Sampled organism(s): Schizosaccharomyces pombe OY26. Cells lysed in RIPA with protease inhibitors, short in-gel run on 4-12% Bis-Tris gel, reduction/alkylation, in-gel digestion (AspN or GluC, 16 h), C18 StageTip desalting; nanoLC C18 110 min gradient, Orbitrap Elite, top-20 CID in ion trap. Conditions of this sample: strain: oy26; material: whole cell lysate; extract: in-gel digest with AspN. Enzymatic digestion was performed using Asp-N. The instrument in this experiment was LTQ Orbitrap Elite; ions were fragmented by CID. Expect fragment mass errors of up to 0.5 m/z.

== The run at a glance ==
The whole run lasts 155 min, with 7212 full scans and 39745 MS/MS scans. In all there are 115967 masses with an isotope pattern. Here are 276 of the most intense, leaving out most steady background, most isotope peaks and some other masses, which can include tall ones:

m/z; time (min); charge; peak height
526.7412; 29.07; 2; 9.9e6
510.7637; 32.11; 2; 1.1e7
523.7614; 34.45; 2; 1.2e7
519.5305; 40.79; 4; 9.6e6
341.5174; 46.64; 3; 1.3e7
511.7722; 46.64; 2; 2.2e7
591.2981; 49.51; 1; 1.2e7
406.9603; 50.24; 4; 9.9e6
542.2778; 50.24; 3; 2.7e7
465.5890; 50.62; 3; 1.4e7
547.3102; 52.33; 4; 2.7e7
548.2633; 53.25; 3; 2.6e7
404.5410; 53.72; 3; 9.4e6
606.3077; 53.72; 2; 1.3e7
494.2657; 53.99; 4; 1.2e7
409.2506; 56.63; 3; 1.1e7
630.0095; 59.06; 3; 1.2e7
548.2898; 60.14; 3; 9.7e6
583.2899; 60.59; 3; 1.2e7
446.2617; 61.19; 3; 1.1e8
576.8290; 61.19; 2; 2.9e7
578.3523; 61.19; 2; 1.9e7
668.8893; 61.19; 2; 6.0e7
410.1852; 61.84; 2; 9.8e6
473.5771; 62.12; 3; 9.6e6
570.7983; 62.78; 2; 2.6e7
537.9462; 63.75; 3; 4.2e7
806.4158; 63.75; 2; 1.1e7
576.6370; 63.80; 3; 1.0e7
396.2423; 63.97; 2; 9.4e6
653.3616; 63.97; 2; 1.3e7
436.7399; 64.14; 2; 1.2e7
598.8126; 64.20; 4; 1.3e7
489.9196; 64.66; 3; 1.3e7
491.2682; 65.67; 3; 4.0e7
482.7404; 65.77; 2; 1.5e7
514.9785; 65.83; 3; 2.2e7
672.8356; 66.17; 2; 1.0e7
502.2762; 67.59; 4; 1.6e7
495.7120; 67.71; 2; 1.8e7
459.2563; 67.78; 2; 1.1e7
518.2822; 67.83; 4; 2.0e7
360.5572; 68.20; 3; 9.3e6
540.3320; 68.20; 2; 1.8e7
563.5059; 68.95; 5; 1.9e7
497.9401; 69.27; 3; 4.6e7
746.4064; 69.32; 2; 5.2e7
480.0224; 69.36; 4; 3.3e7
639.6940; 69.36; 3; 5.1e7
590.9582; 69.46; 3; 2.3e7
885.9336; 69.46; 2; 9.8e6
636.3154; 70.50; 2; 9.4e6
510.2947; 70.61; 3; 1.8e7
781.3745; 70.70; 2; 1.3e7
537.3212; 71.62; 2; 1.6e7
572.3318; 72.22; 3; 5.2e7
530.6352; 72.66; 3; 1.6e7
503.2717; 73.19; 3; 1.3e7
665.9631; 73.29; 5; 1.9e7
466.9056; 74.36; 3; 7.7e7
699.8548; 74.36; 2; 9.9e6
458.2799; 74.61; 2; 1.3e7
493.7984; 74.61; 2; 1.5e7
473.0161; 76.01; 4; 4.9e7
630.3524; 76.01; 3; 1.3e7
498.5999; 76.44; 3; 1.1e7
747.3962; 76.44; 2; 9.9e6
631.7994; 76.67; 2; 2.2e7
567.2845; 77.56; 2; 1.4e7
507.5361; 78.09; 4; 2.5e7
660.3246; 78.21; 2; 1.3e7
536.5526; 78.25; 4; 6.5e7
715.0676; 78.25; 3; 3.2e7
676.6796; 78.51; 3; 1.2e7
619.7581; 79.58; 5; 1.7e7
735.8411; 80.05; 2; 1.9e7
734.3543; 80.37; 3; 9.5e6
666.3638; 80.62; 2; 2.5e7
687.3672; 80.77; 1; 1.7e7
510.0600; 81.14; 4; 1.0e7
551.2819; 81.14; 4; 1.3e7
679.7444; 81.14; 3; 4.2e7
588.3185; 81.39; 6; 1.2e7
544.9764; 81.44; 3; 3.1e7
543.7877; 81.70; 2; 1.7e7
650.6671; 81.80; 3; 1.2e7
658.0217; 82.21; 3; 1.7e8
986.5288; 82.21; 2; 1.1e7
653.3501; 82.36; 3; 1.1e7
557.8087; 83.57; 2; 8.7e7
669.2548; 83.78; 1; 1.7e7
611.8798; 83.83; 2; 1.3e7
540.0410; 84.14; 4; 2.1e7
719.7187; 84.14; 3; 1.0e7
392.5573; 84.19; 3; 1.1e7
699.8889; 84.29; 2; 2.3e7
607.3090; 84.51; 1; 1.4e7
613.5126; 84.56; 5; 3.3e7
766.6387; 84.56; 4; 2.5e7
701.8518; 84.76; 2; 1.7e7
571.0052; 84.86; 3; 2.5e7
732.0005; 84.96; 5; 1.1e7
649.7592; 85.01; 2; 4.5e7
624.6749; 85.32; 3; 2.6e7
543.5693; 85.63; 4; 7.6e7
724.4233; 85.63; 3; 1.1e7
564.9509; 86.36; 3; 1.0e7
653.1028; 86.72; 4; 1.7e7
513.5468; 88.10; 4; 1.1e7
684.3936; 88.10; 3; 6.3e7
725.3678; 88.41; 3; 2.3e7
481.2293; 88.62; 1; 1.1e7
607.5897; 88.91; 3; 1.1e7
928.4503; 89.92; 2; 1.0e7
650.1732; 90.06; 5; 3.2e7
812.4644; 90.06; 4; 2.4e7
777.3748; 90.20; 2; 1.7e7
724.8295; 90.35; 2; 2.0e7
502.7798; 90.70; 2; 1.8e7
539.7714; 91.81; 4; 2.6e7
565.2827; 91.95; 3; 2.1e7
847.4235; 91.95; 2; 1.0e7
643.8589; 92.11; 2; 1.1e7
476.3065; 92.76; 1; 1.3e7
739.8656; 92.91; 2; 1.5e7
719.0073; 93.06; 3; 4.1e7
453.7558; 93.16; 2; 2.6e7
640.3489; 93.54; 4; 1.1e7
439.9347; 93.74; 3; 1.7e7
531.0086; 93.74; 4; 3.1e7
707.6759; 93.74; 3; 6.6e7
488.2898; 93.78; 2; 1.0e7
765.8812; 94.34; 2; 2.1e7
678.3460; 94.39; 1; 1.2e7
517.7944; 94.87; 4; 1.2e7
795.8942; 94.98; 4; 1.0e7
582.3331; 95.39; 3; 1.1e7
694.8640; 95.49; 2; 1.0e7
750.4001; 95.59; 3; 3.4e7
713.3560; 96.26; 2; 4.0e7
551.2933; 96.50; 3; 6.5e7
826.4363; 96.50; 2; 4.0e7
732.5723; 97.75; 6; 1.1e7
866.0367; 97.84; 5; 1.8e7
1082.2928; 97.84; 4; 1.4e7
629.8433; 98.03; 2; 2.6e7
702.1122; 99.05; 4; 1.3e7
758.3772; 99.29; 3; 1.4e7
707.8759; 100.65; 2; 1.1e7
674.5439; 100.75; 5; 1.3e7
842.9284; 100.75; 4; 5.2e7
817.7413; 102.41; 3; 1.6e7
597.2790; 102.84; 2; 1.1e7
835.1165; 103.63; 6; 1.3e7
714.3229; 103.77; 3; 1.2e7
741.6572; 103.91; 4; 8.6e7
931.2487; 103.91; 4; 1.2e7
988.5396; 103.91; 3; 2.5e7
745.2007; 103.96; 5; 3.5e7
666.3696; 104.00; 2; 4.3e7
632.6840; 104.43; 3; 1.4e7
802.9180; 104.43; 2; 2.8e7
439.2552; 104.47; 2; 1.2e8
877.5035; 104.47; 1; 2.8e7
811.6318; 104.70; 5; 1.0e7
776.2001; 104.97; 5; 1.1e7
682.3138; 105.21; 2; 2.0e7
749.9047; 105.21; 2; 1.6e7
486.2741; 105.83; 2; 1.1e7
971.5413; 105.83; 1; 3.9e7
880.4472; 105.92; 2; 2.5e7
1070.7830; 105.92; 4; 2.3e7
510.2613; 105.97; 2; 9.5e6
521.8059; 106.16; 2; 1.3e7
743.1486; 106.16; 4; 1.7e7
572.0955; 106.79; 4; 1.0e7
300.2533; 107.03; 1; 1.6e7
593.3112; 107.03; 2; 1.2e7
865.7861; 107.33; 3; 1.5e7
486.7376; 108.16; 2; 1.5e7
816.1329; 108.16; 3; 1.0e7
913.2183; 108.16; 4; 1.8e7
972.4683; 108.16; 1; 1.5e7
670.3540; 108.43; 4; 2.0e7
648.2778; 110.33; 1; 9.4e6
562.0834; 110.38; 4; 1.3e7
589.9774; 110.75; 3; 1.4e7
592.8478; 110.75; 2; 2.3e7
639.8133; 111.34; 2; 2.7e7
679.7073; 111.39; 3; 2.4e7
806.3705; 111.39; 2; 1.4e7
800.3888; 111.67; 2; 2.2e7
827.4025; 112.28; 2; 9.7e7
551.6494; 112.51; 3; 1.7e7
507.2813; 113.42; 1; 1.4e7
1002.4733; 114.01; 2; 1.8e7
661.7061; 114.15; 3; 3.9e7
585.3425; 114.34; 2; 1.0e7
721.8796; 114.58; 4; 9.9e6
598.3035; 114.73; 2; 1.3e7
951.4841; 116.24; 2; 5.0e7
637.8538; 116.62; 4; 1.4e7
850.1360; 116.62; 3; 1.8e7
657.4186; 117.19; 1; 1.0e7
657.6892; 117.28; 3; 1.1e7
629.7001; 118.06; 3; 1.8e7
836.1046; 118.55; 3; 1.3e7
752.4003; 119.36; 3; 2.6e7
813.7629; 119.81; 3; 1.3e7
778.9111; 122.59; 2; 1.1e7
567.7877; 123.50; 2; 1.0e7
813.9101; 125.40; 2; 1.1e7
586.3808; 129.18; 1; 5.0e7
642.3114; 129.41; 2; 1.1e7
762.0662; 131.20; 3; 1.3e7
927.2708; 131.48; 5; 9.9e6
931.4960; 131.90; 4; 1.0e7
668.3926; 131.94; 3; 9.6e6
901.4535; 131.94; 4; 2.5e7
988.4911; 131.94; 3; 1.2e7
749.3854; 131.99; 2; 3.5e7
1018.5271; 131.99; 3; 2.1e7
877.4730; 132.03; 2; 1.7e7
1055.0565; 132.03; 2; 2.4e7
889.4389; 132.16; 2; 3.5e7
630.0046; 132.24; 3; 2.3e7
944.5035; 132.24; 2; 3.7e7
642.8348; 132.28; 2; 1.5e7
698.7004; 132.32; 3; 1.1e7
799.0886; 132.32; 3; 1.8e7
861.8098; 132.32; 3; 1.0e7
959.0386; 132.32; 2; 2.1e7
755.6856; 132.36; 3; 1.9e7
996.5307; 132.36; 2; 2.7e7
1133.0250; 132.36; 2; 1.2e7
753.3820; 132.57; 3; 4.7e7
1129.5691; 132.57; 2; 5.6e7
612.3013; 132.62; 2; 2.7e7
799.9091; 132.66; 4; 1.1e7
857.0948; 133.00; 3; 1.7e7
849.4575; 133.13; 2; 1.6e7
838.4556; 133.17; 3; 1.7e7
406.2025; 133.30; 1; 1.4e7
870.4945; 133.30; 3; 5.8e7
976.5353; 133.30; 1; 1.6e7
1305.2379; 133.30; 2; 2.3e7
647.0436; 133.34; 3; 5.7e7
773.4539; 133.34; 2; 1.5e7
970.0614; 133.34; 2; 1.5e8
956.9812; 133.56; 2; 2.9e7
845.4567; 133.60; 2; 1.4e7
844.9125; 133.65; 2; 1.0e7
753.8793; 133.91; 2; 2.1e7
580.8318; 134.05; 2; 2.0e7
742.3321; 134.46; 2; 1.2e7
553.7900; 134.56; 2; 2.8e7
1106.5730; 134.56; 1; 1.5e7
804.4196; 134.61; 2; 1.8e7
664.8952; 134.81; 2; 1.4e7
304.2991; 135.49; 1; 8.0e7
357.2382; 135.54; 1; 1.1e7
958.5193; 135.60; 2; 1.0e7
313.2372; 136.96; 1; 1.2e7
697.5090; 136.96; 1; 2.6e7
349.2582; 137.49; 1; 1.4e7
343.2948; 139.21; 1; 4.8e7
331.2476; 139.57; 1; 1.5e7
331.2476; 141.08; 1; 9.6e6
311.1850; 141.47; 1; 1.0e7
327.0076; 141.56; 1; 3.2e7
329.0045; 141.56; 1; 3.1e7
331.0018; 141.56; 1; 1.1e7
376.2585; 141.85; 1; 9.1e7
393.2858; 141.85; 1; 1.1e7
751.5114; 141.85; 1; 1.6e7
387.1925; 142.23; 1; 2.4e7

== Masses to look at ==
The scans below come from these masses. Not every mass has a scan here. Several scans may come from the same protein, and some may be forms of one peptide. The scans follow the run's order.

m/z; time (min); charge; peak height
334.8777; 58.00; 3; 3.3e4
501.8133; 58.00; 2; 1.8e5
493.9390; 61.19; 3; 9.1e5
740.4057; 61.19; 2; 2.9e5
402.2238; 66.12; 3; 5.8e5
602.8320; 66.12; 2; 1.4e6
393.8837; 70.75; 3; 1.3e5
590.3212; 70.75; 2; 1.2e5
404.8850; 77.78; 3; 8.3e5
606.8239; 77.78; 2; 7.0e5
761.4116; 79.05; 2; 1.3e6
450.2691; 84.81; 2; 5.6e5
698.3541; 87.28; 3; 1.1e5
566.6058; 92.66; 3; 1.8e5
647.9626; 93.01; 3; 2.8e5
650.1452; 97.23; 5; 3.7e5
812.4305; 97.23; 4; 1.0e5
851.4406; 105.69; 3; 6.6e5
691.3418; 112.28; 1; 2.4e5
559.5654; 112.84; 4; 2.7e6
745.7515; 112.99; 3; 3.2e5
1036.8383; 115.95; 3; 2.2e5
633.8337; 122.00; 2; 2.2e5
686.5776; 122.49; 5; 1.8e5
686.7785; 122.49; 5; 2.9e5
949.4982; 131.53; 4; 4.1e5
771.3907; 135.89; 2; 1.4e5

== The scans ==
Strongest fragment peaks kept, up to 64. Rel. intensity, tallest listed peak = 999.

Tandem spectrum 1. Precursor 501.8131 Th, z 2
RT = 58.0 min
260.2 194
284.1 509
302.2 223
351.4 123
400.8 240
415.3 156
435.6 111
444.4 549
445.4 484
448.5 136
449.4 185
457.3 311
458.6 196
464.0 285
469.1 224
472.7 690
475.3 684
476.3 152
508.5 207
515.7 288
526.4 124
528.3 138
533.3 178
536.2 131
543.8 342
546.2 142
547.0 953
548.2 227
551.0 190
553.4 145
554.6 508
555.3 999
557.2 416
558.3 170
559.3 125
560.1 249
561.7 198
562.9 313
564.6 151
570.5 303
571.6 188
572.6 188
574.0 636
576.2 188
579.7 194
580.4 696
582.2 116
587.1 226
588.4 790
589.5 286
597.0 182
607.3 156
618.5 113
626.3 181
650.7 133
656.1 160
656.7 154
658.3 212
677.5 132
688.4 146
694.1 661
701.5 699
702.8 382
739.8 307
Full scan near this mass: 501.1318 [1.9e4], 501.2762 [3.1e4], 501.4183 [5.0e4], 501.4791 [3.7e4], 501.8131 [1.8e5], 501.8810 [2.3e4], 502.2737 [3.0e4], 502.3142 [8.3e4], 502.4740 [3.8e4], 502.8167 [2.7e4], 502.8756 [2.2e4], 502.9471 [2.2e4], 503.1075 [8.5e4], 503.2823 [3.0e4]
Top candidate: DSVLLSKKL
Confidence: very high, 99%
Could also be: none in contention
Protein: Uncharacterized N-acetyltransferase C663.13c (SPCC663.13c, O74519)
Annotated peaks:
y2+: 260.2
b3-H2O+: 284.1
b3+: 302.2
y6++: 351.4
b4+: 415.3
y8++: 444.4
y4+: 475.3
y4+ isotope: 476.3
b5+: 528.3
y5+: 588.4
y5+ isotope: 589.5
y6+: 701.5

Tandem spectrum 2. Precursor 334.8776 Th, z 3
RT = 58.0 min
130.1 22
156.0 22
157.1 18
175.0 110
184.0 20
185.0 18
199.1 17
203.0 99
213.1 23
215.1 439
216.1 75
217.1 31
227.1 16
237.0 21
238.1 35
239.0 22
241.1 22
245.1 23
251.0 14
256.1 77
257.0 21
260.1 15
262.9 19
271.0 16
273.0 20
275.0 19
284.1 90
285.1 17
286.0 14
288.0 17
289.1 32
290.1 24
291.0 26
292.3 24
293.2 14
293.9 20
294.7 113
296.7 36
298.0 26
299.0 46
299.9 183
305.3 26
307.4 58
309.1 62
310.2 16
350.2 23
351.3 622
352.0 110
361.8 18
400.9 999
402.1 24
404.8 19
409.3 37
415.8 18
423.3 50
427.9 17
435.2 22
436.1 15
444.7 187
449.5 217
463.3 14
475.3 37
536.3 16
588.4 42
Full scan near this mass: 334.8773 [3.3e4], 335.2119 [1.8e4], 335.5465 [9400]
The same neutral mass as scan 1, in a different charge state and at about the same time. Shared peaks include scan 1's y4+, y5+, y6++ and y8++.
Top candidate: DSVLLSKKL
Confidence: very high, 99%
Could also be: none in contention
Protein: Uncharacterized N-acetyltransferase C663.13c (SPCC663.13c, O74519)
Annotated peaks:
a2+: 175.0
b2+: 203.0
y4++: 238.1
b3-H2O+: 284.1
y5++: 294.7
y6++: 351.3
y7++: 400.9
y8++: 444.7
y4+: 475.3
y5+: 588.4

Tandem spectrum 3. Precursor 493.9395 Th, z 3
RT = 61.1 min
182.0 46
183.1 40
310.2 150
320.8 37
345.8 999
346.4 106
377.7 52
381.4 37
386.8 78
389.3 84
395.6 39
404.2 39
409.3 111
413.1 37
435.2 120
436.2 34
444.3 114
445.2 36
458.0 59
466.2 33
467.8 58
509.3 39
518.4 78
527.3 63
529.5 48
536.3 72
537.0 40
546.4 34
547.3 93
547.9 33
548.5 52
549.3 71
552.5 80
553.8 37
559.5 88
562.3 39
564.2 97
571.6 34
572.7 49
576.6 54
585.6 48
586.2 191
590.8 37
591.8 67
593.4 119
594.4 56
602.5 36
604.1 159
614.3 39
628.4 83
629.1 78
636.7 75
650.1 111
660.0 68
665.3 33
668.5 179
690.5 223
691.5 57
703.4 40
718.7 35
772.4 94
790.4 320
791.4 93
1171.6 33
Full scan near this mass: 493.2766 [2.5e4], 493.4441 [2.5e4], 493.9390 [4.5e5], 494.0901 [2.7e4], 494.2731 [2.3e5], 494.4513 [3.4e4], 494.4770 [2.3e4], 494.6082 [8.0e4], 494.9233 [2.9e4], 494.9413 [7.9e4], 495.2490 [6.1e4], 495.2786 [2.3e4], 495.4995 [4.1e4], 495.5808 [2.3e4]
Top candidate: GSELKSTSPLAVKY
Confidence: very high, 99%
Could also be: none in contention
Protein: Eukaryotic translation initiation factor 3 subunit E (int6, O94513)
Annotated peaks:
y1+: 182.0
y2+: 310.2
y6++: 345.8
y7++: 389.3
b8++: 395.6
y3+: 409.3
b9-H2O++: 435.2
b9++: 444.3
b11++: 536.3
y10++: 547.3
b12++: 586.2
y5+: 593.4
y5+ isotope: 594.4
b6+: 602.5
y11++: 604.1
b13++: 650.1
y12++: 668.5
y6+: 690.5
y6+ isotope: 691.5
b7+: 703.4
b8-H2O+: 772.4
b8+: 790.4
b8+ isotope: 791.4

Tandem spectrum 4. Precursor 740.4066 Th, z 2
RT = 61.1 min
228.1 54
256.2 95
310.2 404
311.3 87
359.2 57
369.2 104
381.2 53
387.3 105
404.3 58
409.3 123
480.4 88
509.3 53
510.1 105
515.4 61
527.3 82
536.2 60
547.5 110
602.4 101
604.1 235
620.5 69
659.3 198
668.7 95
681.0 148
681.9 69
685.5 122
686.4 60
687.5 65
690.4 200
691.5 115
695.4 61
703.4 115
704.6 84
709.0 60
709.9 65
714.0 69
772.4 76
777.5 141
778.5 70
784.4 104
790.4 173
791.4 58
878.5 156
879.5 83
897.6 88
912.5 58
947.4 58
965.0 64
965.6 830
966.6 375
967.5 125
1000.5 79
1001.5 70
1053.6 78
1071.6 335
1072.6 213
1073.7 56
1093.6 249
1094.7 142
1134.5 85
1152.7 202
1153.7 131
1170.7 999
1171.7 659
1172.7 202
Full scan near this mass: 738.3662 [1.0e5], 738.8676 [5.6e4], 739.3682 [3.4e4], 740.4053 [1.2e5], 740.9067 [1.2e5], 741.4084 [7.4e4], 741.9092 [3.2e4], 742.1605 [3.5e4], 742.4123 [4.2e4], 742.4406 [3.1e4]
The same neutral mass as scan 3, in a different charge state and at about the same time. The peaks in common include that scan's b6+, b7+, b8+, y2+, y3+, y6+, y10++ and y11++.
Top candidate: GSELKSTSPLAVKY
Confidence: very high, 99%
Could also be: none in contention
Protein: Eukaryotic translation initiation factor 3 subunit E (int6, O94513)
Annotated peaks:
b3-H2O+: 256.2
y2+: 310.2
a4+: 359.2
b4-H2O+: 369.2
b4+: 387.3
y3+: 409.3
y4+: 480.4
b5+: 515.4
y10++: 547.5
b6+: 602.4
y11++: 604.1
y6+: 690.4
y6+ isotope: 691.5
b7+: 703.4
b8-H2O+: 772.4
y7+: 777.5
y7+ isotope: 778.5
b8+: 790.4
b8+ isotope: 791.4
y8+: 878.5
y8+ isotope: 879.5
y9+: 965.6
y9+ isotope: 966.6
b10+: 1000.5
b11-H2O+: 1053.6
b11+: 1071.6
b11+ isotope: 1072.6
y10+: 1093.6
y10+ isotope: 1094.7
b12-H2O+: 1152.7
b12+: 1170.7
b12+ isotope: 1171.7

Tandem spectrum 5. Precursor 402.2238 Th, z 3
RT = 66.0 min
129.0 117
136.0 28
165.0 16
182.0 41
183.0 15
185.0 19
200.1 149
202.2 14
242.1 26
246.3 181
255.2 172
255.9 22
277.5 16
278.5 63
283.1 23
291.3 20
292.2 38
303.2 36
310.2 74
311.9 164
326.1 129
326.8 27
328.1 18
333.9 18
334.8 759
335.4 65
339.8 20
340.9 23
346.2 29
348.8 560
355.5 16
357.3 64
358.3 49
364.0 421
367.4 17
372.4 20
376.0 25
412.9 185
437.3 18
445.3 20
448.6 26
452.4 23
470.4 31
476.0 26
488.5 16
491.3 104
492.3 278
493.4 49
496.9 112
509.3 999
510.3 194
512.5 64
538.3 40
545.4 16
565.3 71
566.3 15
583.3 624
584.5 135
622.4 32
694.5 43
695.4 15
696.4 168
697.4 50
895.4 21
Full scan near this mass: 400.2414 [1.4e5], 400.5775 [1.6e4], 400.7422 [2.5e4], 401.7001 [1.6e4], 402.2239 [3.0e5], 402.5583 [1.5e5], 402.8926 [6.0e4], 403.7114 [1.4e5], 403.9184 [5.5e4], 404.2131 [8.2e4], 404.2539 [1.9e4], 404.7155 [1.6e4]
Top candidate: DPKELLQAKY
Confidence: very high, 99%
Could also be: none in contention
Protein: Eukaryotic translation initiation factor 3 subunit E (int6, O94513)
Annotated peaks:
imm(Y): 136.0
y1+: 182.0
y4++: 255.2
y2+: 310.2
y5++: 311.9
b6++: 348.8
y9+++: 364.0
b7++: 412.9
b4+: 470.4
y4-H2O+: 491.3
y4-NH3+: 492.3
y4-NH3+ isotope: 493.4
y8++: 496.9
y4+: 509.3
y4+ isotope: 510.3
b9++: 512.5
b5-H2O+: 565.3
b5-H2O+ isotope: 566.3
b5+: 583.3
b5+ isotope: 584.5
y5+: 622.4
b6+: 696.4
b6+ isotope: 697.4
b8+: 895.4

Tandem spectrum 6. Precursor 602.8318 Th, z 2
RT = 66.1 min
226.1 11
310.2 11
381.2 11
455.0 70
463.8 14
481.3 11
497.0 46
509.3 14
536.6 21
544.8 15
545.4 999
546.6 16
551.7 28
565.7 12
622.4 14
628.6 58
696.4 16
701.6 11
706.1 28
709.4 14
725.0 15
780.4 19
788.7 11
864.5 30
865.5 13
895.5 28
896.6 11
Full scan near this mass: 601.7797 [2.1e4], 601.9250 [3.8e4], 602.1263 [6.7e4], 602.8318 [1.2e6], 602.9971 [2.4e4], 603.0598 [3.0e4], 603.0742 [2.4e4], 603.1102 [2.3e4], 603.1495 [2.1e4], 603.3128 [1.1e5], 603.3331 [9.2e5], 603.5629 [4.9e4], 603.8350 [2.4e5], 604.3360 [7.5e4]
The same neutral mass as scan 5, at another charge and at about the same time. Recurring here: scan 5's b6+, b8+, y2+, y4+ and y8++.
Top candidate: DPKELLQAKY
Confidence: very high, 99%
Could also be: none in contention
Protein: Eukaryotic translation initiation factor 3 subunit E (int6, O94513)
Annotated peaks:
y2+: 310.2
y3+: 381.2
y8++: 497.0
y4+: 509.3
y9++: 545.4
b6+: 696.4
y7+: 864.5
y7+ isotope: 865.5
b8+: 895.5
b8+ isotope: 896.6

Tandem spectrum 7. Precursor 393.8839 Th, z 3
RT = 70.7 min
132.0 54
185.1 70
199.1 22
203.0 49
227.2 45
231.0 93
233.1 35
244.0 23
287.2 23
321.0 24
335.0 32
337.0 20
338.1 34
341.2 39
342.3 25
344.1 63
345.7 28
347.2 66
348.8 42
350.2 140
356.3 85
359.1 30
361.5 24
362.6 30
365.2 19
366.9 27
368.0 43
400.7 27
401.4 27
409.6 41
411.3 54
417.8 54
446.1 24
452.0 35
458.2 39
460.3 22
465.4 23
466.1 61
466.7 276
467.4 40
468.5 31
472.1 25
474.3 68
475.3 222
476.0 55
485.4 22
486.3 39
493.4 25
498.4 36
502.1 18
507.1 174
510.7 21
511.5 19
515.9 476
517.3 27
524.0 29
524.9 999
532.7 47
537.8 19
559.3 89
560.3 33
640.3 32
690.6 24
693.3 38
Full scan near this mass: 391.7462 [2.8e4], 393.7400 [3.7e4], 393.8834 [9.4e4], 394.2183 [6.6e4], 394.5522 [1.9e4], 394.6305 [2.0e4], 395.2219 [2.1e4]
Top candidate: DDQKPIHITL
Confidence: very high, 99%
Could also be: none in contention
Protein: ATP-binding cassette transporter abc4 (abc4, Q9P7V2)
Annotated peaks:
b2+: 231.0
y2+: 233.1
b9+++ or y9-NH3+++: 350.2
b3+: 359.1
y8-NH3++ or y8-H2O++: 466.7
y8++: 475.3
b9-H2O++: 515.9
b9++: 524.9

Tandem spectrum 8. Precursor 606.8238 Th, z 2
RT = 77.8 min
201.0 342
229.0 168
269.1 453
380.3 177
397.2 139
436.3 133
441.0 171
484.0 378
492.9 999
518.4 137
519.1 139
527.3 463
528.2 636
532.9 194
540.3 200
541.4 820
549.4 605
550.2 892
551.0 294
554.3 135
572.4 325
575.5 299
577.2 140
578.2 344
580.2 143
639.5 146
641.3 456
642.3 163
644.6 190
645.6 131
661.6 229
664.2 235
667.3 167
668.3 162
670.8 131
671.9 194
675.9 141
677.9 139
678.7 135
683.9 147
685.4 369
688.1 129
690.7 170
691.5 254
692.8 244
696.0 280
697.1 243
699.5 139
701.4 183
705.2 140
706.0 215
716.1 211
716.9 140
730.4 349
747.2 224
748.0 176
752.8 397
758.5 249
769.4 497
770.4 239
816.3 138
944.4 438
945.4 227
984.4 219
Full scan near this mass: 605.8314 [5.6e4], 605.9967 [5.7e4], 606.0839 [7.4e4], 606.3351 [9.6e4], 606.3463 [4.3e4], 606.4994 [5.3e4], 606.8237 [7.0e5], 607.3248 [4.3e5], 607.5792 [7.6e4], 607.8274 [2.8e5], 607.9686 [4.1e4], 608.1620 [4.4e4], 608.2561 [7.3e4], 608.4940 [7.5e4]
Top candidate: DLSQKIMQHL
Confidence: very high, 99%
Could also be: none in contention
Protein: Eukaryotic translation initiation factor 3 subunit E (int6, O94513)
Annotated peaks:
a2+: 201.0
b2+: 229.0
y2+: 269.1
y3+: 397.2
y8++: 492.9
y4+: 528.2
b9++: 541.4
y9++: 549.4
b5-H2O+: 554.3
b5+: 572.4
y5+: 641.3
y5+ isotope: 642.3
b6-H2O+: 667.3
b6+: 685.4
y6+: 769.4
y6+ isotope: 770.4
b7+: 816.3
b8+: 944.4
b8+ isotope: 945.4
y8+: 984.4

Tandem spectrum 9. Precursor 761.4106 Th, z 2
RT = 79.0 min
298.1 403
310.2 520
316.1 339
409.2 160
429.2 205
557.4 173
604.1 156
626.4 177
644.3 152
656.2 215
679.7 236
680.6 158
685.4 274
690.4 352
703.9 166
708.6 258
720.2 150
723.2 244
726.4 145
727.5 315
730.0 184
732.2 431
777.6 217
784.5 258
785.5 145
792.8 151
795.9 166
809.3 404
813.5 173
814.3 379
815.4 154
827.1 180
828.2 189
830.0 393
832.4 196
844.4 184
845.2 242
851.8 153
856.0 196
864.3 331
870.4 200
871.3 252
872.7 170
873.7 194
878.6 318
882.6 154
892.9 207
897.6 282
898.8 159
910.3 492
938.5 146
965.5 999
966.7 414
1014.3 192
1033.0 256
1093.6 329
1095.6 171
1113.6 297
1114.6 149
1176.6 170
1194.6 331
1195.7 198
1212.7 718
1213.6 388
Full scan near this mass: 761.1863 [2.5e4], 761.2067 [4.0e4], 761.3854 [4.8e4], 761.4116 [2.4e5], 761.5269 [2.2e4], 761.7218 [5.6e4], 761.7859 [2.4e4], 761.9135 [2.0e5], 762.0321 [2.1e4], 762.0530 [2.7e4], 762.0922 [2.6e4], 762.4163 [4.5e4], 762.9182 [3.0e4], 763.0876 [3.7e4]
Compared with scan 4, this peptide measures about 42.01 Da heavier. Shared peaks include scan 4's y2+, y3+, y6+, y7+, y8+, y9+, y10+ and y11++. Shifted by that mass: scan 4's b4+ to 429.2, b6+ to 644.3, b8+ to 832.4, b11+ to 1113.6, b12+ to 1212.7.
Top candidate: (ac)-GSELKSTSPLAVKY
Confidence: very high, 99%
Could also be: none in contention
Protein: Eukaryotic translation initiation factor 3 subunit E (int6, O94513)
Annotated peaks:
b3-H2O+: 298.1
y2+: 310.2
b3+: 316.1
y3+: 409.2
b4+: 429.2
b5+ or b11++: 557.4
y11++: 604.1
b6-H2O+: 626.4
b6+: 644.3
y6+: 690.4
y7+: 777.6
b8-H2O+: 814.3
b8+: 832.4
y8+: 878.6
y9+: 965.5
y9+ isotope: 966.7
y10+: 1093.6
b11-H2O+: 1095.6
b11+: 1113.6
b11+ isotope: 1114.6
b12+: 1212.7
b12+ isotope: 1213.6

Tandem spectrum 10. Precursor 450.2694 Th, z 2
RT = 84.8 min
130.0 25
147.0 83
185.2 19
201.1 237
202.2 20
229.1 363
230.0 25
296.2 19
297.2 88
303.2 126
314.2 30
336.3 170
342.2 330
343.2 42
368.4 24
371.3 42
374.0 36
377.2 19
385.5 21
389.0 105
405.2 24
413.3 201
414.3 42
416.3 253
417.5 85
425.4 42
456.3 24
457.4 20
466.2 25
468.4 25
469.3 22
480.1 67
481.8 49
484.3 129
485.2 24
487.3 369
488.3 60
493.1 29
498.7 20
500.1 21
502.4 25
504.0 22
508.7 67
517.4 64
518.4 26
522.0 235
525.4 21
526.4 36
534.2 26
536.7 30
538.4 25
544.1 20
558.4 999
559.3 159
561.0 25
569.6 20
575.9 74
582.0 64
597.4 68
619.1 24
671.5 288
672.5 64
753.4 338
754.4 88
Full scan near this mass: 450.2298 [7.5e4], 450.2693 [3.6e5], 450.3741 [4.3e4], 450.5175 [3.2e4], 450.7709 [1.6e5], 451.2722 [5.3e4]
Top candidate: DLIAALRQ
Confidence: very high, 99%
Could also be: none in contention
Protein: Eukaryotic translation initiation factor 3 subunit E (int6, O94513)
Annotated peaks:
y1+: 147.0
a2+: 201.1
b2+: 229.1
y2+: 303.2
a3+: 314.2
y6++: 336.3
b3+: 342.2
b4+: 413.3
b4+ isotope: 414.3
y3+: 416.3
a5+: 456.3
b5-H2O+: 466.2
b5+: 484.3
b5+ isotope: 485.2
y4+: 487.3
y4+ isotope: 488.3
y5+: 558.4
y5+ isotope: 559.3
b6+: 597.4
y6+: 671.5
y6+ isotope: 672.5
b7+: 753.4
b7+ isotope: 754.4

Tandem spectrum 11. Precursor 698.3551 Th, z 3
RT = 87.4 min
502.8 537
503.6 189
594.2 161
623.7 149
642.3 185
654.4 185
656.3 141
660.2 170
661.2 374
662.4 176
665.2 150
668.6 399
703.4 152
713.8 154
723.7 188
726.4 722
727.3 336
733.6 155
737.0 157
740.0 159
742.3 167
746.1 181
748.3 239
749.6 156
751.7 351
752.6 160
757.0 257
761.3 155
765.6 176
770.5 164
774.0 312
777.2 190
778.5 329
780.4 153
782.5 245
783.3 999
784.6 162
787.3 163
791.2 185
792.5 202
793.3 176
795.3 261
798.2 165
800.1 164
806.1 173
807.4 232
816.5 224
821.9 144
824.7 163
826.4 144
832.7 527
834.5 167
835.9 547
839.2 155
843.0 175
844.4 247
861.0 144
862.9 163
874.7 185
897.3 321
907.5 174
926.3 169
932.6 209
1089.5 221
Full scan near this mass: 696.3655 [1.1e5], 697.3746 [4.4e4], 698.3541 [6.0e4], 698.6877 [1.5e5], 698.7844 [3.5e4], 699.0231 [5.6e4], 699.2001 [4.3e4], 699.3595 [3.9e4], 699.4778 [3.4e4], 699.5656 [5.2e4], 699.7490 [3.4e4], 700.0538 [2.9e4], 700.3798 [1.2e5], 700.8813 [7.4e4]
Top candidate: DNAEVIGARYPPGAGSKIFM
Confidence: very high, 99%
Could also be: none in contention
Protein: Aldo-keto reductase yakc [NADP(+)] (yakc, Q09923)
Annotated peaks:
y10++: 502.8
b6+ or b12++: 642.3
y14++: 726.4
b8+: 770.5
b16++: 778.5
y15++: 783.3
y16++: 832.7
y17++: 897.3
y9+: 907.5
y18++: 932.6
b10+: 1089.5

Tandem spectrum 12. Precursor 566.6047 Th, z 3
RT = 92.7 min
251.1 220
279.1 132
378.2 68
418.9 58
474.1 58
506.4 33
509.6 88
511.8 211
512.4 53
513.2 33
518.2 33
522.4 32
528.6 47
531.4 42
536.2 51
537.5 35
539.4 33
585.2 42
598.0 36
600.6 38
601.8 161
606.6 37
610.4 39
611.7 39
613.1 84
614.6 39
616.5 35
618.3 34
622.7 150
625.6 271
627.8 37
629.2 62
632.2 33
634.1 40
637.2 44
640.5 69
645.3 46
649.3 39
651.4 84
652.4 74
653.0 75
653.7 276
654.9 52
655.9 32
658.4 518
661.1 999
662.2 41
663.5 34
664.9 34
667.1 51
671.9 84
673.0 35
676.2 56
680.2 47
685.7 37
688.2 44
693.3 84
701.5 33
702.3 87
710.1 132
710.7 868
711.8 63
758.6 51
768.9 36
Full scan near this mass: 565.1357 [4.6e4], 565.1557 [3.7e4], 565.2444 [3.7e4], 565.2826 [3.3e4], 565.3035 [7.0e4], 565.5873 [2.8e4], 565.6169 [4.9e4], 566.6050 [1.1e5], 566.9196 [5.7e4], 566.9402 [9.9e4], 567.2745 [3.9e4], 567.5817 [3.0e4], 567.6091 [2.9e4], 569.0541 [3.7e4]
Top candidate: DYVANLWTNLHGGHT
Confidence: high, 90%
Could also be: none in contention
Protein: Eukaryotic translation initiation factor 3 subunit E (int6, O94513)
Annotated peaks:
a2+: 251.1
b2+: 279.1
b3+: 378.2
y9++: 511.8
y11++: 625.6
b6-H2O+: 658.4
y12++: 661.1
b12++: 693.3
y13++: 710.7

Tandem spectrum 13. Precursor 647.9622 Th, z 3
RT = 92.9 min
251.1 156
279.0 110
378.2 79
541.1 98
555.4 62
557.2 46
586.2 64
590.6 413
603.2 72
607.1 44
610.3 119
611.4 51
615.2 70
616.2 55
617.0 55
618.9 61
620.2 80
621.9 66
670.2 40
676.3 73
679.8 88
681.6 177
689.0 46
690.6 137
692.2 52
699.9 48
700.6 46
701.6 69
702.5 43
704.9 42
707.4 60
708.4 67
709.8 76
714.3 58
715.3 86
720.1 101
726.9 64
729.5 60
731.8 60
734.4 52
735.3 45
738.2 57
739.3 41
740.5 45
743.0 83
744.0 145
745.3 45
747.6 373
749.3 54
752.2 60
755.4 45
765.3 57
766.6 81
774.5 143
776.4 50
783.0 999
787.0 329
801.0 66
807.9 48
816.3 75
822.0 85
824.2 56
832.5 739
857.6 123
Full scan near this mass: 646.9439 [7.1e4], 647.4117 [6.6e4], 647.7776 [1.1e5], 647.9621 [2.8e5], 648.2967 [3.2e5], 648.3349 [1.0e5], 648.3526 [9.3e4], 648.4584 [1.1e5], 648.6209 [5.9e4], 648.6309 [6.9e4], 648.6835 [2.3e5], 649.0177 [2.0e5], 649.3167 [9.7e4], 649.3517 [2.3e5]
Relative to scan 12, the neutral mass is about 244.07 Da heavier. The peaks in common include that scan's b2+ and b3+. Shifted by that mass, divided by the ion's charge: scan 12's y11++ to 747.6 (y13++ here), y12++ to 783.0 (y14++ here), y13++ to 832.5 (y15++ here).
Top candidate: DYVANLWTNLHGGHTDE
Confidence: very high, 99%
Could also be: none in contention
Protein: Eukaryotic translation initiation factor 3 subunit E (int6, O94513)
Annotated peaks:
a2+ or y4++: 251.1
b2+: 279.0
b3+: 378.2
y10++ or y5-NH3+: 541.1
y6+: 615.2
b6+: 676.3
y12++: 690.6
y13++: 747.6
y7+: 752.2
y14++: 783.0
y15++: 832.5

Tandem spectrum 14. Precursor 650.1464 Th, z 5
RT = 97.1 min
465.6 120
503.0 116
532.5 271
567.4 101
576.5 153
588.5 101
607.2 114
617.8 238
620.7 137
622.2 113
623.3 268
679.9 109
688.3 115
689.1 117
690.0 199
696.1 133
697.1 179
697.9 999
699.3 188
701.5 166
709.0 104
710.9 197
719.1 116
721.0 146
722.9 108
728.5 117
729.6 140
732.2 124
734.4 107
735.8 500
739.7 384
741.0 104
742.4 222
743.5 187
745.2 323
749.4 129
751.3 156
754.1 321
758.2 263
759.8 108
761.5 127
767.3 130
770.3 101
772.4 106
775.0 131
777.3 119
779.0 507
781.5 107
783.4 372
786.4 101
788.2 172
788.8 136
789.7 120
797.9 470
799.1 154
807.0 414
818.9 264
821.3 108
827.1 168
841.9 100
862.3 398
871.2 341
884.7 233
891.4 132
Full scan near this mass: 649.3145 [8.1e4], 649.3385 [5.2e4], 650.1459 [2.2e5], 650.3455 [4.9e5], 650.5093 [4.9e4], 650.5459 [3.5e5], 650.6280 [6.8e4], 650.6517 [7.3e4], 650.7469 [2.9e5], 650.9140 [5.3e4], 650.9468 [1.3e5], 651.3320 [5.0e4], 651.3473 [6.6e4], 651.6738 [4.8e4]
Top candidate: DRTKSLSFESQNLEQSLAKSISELKHATV
Confidence: high, 90%
Could also be: none in contention
Protein: Eukaryotic translation initiation factor 3 subunit E (int6, O94513)
Annotated peaks:
b5+: 588.5
b6+: 701.5
b13++: 754.1
b14++: 818.9
y16++: 871.2
y8+: 884.7

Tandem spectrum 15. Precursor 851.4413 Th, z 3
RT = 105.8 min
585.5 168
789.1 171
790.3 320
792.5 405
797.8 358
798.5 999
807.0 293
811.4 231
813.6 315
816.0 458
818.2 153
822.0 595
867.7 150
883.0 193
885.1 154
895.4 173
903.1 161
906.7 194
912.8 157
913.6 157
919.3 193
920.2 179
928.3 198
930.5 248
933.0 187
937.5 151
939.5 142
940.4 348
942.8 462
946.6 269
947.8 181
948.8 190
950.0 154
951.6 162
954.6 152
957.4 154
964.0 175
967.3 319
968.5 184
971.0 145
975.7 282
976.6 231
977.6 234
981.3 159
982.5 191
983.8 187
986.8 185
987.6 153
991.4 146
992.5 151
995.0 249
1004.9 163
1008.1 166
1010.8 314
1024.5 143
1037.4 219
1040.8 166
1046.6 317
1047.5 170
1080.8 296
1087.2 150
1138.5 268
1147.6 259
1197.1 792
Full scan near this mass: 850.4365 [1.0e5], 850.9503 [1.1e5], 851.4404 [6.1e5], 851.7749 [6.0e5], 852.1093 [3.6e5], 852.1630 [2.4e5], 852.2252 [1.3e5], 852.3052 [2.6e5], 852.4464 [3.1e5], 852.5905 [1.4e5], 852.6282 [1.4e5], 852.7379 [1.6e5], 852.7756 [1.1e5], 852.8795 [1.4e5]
Top candidate: DSAQLIQLVENRNNPSVAAASNVAA
Confidence: high, 90%
Could also be: none in contention
Protein: Eukaryotic translation initiation factor 3 subunit E (int6, O94513)
Annotated peaks:
b14++: 798.5
b17++: 940.4
y11+: 957.4
b18++: 975.7
b19++ or y20-H2O++: 1010.8
b20++: 1046.6
b23++: 1197.1

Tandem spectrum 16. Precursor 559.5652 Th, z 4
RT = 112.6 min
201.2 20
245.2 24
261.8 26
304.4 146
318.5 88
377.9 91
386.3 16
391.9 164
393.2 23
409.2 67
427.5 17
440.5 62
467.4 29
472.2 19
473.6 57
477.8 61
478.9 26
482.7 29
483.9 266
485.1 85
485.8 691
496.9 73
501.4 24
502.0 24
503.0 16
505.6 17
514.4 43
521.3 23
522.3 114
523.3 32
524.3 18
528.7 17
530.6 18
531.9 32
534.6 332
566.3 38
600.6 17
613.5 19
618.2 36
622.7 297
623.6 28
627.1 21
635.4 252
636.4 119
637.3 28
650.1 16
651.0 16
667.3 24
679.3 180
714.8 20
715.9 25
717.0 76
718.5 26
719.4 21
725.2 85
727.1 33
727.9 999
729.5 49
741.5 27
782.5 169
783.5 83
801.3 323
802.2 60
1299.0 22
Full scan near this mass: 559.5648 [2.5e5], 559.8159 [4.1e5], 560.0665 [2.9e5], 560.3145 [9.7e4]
Top candidate: DRHLIFPLLEFLSLRQTH
Confidence: very high, 99%
Could also be: none in contention
Protein: Eukaryotic translation initiation factor 3 subunit E (int6, O94513)
Annotated peaks:
b4++: 261.8
b5++: 318.5
y9+++: 377.9
b6++: 391.9
b3+: 409.2
b7++: 440.5
b8++: 496.9
y8++: 501.4
b4+: 522.3
y13+++: 534.6
y10++: 622.7
b5+: 635.4
b5+ isotope: 636.4
y11++: 679.3
y12-H2O++: 718.5
y12++: 727.9
y6+: 741.5
b6+: 782.5
b6+ isotope: 783.5
y13++: 801.3

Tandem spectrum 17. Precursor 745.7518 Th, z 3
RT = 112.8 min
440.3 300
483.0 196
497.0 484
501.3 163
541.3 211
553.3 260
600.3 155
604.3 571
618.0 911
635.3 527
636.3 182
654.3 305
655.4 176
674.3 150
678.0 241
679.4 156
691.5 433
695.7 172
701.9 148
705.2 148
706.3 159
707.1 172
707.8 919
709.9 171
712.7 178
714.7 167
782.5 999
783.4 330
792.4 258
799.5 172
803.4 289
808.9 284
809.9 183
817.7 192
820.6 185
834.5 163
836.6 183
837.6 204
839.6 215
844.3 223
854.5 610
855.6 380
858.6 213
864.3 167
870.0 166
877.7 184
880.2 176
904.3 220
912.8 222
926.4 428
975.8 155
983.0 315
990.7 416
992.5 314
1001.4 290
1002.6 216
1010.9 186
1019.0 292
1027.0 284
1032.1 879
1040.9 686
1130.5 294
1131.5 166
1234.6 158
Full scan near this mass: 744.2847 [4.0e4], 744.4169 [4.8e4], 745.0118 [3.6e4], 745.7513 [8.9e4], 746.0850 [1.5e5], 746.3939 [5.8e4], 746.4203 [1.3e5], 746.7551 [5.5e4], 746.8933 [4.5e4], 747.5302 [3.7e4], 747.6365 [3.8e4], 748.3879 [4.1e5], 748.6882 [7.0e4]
The same neutral mass as scan 16, in a different charge state and at about the same time. Shared peaks include that scan's b5+, b6+, b7++, b8++ and y8++.
Top candidate: DRHLIFPLLEFLSLRQTH
Confidence: very high, 99%
Could also be: none in contention
Protein: Eukaryotic translation initiation factor 3 subunit E (int6, O94513)
Annotated peaks:
b7++: 440.3
b8++: 497.0
y8++: 501.3
y4+: 541.3
b9++: 553.3
b10++: 618.0
b5+: 635.3
y5+: 654.3
b11++: 691.5
y17+++: 707.8
b6+: 782.5
b6+ isotope: 783.4
y7+: 854.5
y7+ isotope: 855.6
b15++: 926.4
y16++: 983.0
b8+: 992.5
y8+: 1001.4
y8+ isotope: 1002.6
b17++: 1040.9
y9+: 1130.5
y9+ isotope: 1131.5
b10+: 1234.6

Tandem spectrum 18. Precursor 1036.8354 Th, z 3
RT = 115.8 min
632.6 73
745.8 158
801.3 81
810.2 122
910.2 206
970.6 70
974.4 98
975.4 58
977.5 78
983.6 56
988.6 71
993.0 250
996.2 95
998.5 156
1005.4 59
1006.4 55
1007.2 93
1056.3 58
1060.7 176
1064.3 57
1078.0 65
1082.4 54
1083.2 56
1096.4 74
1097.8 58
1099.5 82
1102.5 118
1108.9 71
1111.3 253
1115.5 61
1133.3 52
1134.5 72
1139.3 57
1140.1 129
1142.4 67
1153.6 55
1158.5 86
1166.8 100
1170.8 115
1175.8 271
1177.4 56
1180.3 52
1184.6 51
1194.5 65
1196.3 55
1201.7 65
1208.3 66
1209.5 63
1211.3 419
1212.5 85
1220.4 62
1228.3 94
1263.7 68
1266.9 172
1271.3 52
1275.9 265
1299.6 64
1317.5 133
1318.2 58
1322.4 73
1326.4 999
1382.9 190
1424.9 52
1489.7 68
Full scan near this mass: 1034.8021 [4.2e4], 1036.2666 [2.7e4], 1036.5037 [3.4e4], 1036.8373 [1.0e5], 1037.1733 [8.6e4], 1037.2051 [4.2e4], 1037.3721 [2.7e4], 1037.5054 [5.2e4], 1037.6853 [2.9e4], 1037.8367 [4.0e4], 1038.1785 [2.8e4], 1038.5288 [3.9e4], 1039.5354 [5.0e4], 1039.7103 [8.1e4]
Top candidate: DDLITEAETATEAEEPEPEVQFGFKAKL selected as M+1
Confidence: very high, 99%
Could also be: none in contention
Protein: Eukaryotic translation initiation factor 3 subunit E (int6, O94513)
Annotated peaks:
b14++ or y13++: 745.8
y14++ or b15++: 810.2
y16++: 910.2
y17++: 974.4
b9+: 988.6
b27+++: 993.0
y27+++: 998.5
y19++: 1060.7
y20++: 1111.3
y10+ or y21-H2O++: 1166.8
y21++: 1175.8
y22++: 1211.3
y11+: 1263.7
y23++: 1275.9
y24++: 1326.4
y25++: 1382.9
b26++: 1424.9

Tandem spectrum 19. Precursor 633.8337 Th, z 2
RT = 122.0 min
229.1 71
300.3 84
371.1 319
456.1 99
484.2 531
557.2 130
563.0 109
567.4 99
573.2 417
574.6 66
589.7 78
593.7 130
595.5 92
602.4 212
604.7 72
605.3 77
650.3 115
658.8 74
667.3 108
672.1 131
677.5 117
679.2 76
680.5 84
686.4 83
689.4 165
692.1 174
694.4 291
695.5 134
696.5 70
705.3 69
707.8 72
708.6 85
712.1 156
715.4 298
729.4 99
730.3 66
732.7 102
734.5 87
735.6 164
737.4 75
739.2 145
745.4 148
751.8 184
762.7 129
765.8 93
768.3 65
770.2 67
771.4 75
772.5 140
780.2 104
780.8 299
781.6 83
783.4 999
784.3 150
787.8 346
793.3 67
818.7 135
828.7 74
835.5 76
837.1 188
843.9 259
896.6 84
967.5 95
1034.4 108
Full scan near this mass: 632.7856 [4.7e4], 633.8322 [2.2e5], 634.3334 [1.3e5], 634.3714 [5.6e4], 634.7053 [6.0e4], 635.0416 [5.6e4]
Top candidate: DLAAIPIPNEVD
Confidence: very high, 99%
Could also be: none in contention
Protein: ATP-binding cassette transporter abc4 (abc4, Q9P7V2)
Annotated peaks:
b2+: 229.1
b4+: 371.1
b5+: 484.2
y5+: 573.2
y6+: 686.4
b7+: 694.4
b7+ isotope: 695.5
y7+: 783.4
y7+ isotope: 784.3
y8+: 896.6
y9+: 967.5
b10+: 1034.4

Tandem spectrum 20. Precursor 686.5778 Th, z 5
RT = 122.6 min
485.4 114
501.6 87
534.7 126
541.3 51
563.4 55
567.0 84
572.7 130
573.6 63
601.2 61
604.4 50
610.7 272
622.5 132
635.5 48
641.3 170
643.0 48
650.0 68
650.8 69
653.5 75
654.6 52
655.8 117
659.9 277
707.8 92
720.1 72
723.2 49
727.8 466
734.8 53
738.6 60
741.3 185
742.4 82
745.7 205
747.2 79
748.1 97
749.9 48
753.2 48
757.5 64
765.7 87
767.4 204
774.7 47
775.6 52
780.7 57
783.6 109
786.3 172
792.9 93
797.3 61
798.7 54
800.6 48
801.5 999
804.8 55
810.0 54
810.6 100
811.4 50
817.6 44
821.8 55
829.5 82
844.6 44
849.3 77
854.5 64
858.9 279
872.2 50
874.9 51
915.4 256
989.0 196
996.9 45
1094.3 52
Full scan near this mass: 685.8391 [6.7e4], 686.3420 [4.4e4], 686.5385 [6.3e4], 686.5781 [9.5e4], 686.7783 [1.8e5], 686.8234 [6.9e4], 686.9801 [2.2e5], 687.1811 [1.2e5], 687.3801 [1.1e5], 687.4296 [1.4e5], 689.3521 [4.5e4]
Against scan 16, this peptide measures about 1193.62 Da heavier. The peaks in common include scan 16's y6+, y10++ and y12++. Moved by the same mass, divided by the ion's charge: that scan's b4++ to 858.9 (b14++ here), b6++ to 989.0 (b16++ here).
Top candidate: DLSQKIMQHLDRHLIFPLLEFLSLRQTH
Confidence: very high, 99%
Could also be: none in contention
Protein: Eukaryotic translation initiation factor 3 subunit E (int6, O94513)
Annotated peaks:
b15+++: 610.7
y10++: 622.5
y16+++ or b11++: 655.8
y17+++: 707.8
y12++: 727.8
y6+: 741.3
y6+ isotope: 742.4
b19+++: 767.4
y19+++: 783.6
y20+++: 829.5
y7+: 854.5
b14++: 858.9
b16++: 989.0

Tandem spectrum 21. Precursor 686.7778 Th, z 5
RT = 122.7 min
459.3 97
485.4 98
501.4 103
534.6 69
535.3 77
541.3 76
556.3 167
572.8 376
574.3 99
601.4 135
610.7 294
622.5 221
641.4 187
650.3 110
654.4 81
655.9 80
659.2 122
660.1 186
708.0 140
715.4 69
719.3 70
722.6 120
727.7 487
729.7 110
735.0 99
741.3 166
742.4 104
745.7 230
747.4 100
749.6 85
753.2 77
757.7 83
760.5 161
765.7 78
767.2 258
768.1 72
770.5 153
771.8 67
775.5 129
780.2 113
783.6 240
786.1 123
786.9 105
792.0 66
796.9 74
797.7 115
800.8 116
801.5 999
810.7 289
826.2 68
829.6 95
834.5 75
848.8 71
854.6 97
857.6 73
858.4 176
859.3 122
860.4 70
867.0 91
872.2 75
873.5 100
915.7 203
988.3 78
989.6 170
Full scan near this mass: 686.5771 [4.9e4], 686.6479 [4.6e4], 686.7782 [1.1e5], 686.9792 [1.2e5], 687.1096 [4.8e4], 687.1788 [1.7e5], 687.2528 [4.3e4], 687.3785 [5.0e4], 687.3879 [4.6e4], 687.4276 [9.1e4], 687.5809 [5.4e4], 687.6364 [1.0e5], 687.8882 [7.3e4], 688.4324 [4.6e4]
Top candidate: DLSQKIMQHLDRHLIFPLLEFLSLRQTH selected as M+1
Confidence: high, 95%
Could also be: none in contention
Protein: Eukaryotic translation initiation factor 3 subunit E (int6, O94513)
Annotated peaks:
b14+++: 572.8
y5+: 654.4
y12++: 727.7
y6+: 741.3
y7+: 854.6
y14++: 857.6
b14++: 858.4

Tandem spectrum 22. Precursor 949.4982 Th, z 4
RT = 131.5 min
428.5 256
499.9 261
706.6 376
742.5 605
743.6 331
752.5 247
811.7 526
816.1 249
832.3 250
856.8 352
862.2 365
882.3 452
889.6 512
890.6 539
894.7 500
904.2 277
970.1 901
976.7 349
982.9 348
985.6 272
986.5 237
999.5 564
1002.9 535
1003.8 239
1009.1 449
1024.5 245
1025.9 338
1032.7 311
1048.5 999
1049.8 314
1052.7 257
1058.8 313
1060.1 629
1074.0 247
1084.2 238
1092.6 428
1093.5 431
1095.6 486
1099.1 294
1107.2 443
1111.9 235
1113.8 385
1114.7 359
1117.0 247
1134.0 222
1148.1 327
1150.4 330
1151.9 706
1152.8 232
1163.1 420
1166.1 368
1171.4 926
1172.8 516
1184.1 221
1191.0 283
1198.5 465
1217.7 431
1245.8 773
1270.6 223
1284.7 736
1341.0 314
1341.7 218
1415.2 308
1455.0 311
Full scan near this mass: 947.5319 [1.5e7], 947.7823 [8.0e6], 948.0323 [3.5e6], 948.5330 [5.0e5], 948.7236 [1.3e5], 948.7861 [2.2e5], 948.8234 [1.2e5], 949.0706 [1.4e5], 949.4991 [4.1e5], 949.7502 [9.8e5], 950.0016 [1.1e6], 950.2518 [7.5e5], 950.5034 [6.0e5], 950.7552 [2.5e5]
Top candidate: DAINPNNLKILEVINEKC(cam)FDPEIIIFPTSFYK
Confidence: high, 90%
Could also be: none in contention
Protein: Uncharacterized N-acetyltransferase C663.13c (SPCC663.13c, O74519)
Annotated peaks:
y6+: 742.5
y6+ isotope: 743.6
b22+++: 856.8
y7+: 889.6
y8-NH3+: 985.6
y16++ or y8+: 1002.9
b19++: 1113.8
b20++: 1171.4
b23++: 1341.0
y12+: 1455.0

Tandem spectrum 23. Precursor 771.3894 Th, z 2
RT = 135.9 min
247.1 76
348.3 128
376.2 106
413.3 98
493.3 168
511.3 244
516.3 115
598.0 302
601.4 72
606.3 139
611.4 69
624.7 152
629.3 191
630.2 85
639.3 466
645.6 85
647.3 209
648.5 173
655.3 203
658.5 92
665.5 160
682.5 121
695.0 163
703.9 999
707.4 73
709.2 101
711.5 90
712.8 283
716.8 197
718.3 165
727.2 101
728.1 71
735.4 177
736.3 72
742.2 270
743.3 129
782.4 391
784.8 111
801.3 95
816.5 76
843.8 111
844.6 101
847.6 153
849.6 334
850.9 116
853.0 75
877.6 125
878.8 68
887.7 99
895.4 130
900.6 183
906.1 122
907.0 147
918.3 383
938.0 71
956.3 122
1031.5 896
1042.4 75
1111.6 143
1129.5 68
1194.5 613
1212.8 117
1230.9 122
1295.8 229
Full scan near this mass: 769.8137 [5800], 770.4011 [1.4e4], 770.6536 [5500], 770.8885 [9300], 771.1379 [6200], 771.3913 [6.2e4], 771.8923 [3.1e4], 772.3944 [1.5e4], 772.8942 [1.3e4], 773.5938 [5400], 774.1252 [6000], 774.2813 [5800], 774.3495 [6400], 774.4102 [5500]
Top candidate: DPVTSFISALYTEV
Confidence: very high, 99%
Could also be: none in contention
Protein: Eukaryotic translation initiation factor 3 subunit E (int6, O94513)
Annotated peaks:
y2+: 247.1
y3+: 348.3
b4+: 413.3
y4-H2O+: 493.3
y4+: 511.3
y5-H2O+: 606.3
b6-H2O+: 629.3
b6-H2O+ isotope: 630.2
b6+: 647.3
y7+: 782.4
b8+: 847.6
y8+: 895.4
b9+: 918.3
b10+: 1031.5
y9+: 1042.4
y10-H2O+: 1111.6
y10+: 1129.5
b11+: 1194.5
b12+: 1295.8

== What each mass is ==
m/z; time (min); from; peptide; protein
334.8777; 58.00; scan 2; DSVLLSKKL; SPCC663.13c
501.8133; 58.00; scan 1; DSVLLSKKL; SPCC663.13c
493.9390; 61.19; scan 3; GSELKSTSPLAVKY; int6
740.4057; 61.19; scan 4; GSELKSTSPLAVKY; int6
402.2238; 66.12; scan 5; DPKELLQAKY; int6
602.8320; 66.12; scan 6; DPKELLQAKY; int6
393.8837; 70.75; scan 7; DDQKPIHITL; abc4
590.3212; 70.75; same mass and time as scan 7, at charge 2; DDQKPIHITL; abc4
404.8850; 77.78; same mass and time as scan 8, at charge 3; DLSQKIMQHL; int6
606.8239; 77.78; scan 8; DLSQKIMQHL; int6
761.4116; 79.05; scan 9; (ac)-GSELKSTSPLAVKY; int6
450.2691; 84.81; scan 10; DLIAALRQ; int6
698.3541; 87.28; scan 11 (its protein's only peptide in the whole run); DNAEVIGARYPPGAGSKIFM; yakc (rests on one peptide)
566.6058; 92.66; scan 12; DYVANLWTNLHGGHT; int6
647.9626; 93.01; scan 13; DYVANLWTNLHGGHTDE; int6
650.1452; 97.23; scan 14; DRTKSLSFESQNLEQSLAKSISELKHATV; int6
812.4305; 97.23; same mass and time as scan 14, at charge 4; DRTKSLSFESQNLEQSLAKSISELKHATV; int6
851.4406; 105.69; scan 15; DSAQLIQLVENRNNPSVAAASNVAA; int6
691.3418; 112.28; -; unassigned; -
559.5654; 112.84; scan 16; DRHLIFPLLEFLSLRQTH; int6
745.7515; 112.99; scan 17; DRHLIFPLLEFLSLRQTH; int6
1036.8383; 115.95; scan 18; DDLITEAETATEAEEPEPEVQFGFKAKL selected as M+1; int6
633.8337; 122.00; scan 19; DLAAIPIPNEVD; abc4
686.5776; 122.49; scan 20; DLSQKIMQHLDRHLIFPLLEFLSLRQTH; int6
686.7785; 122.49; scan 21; DLSQKIMQHLDRHLIFPLLEFLSLRQTH selected as M+1; int6
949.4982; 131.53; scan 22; DAINPNNLKILEVINEKC(cam)FDPEIIIFPTSFYK; SPCC663.13c
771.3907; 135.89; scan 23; DPVTSFISALYTEV; int6

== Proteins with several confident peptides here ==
- Scans 1, 2 and 22: 2 peptides of Uncharacterized N-acetyltransferase C663.13c (SPCC663.13c, O74519). These scans cover residues 5-36 and 136-144 of its 144 residues.
- Scans 3, 4, 5, 6, 8, 9, 10, 12, 13, 14, 15, 16, 17, 18, 20, 21 and 23: 12 peptides of Eukaryotic translation initiation factor 3 subunit E (int6, O94513). These scans cover residues 2-53, 63-79, 114-121, 310-323, 383-407, 426-453 and 473-501 of its 501 residues.
- Scans 7 and 19: 2 peptides of ATP-binding cassette transporter abc4 (abc4, Q9P7V2). These scans cover residues 845-856 and 1336-1345 of its 1469 residues.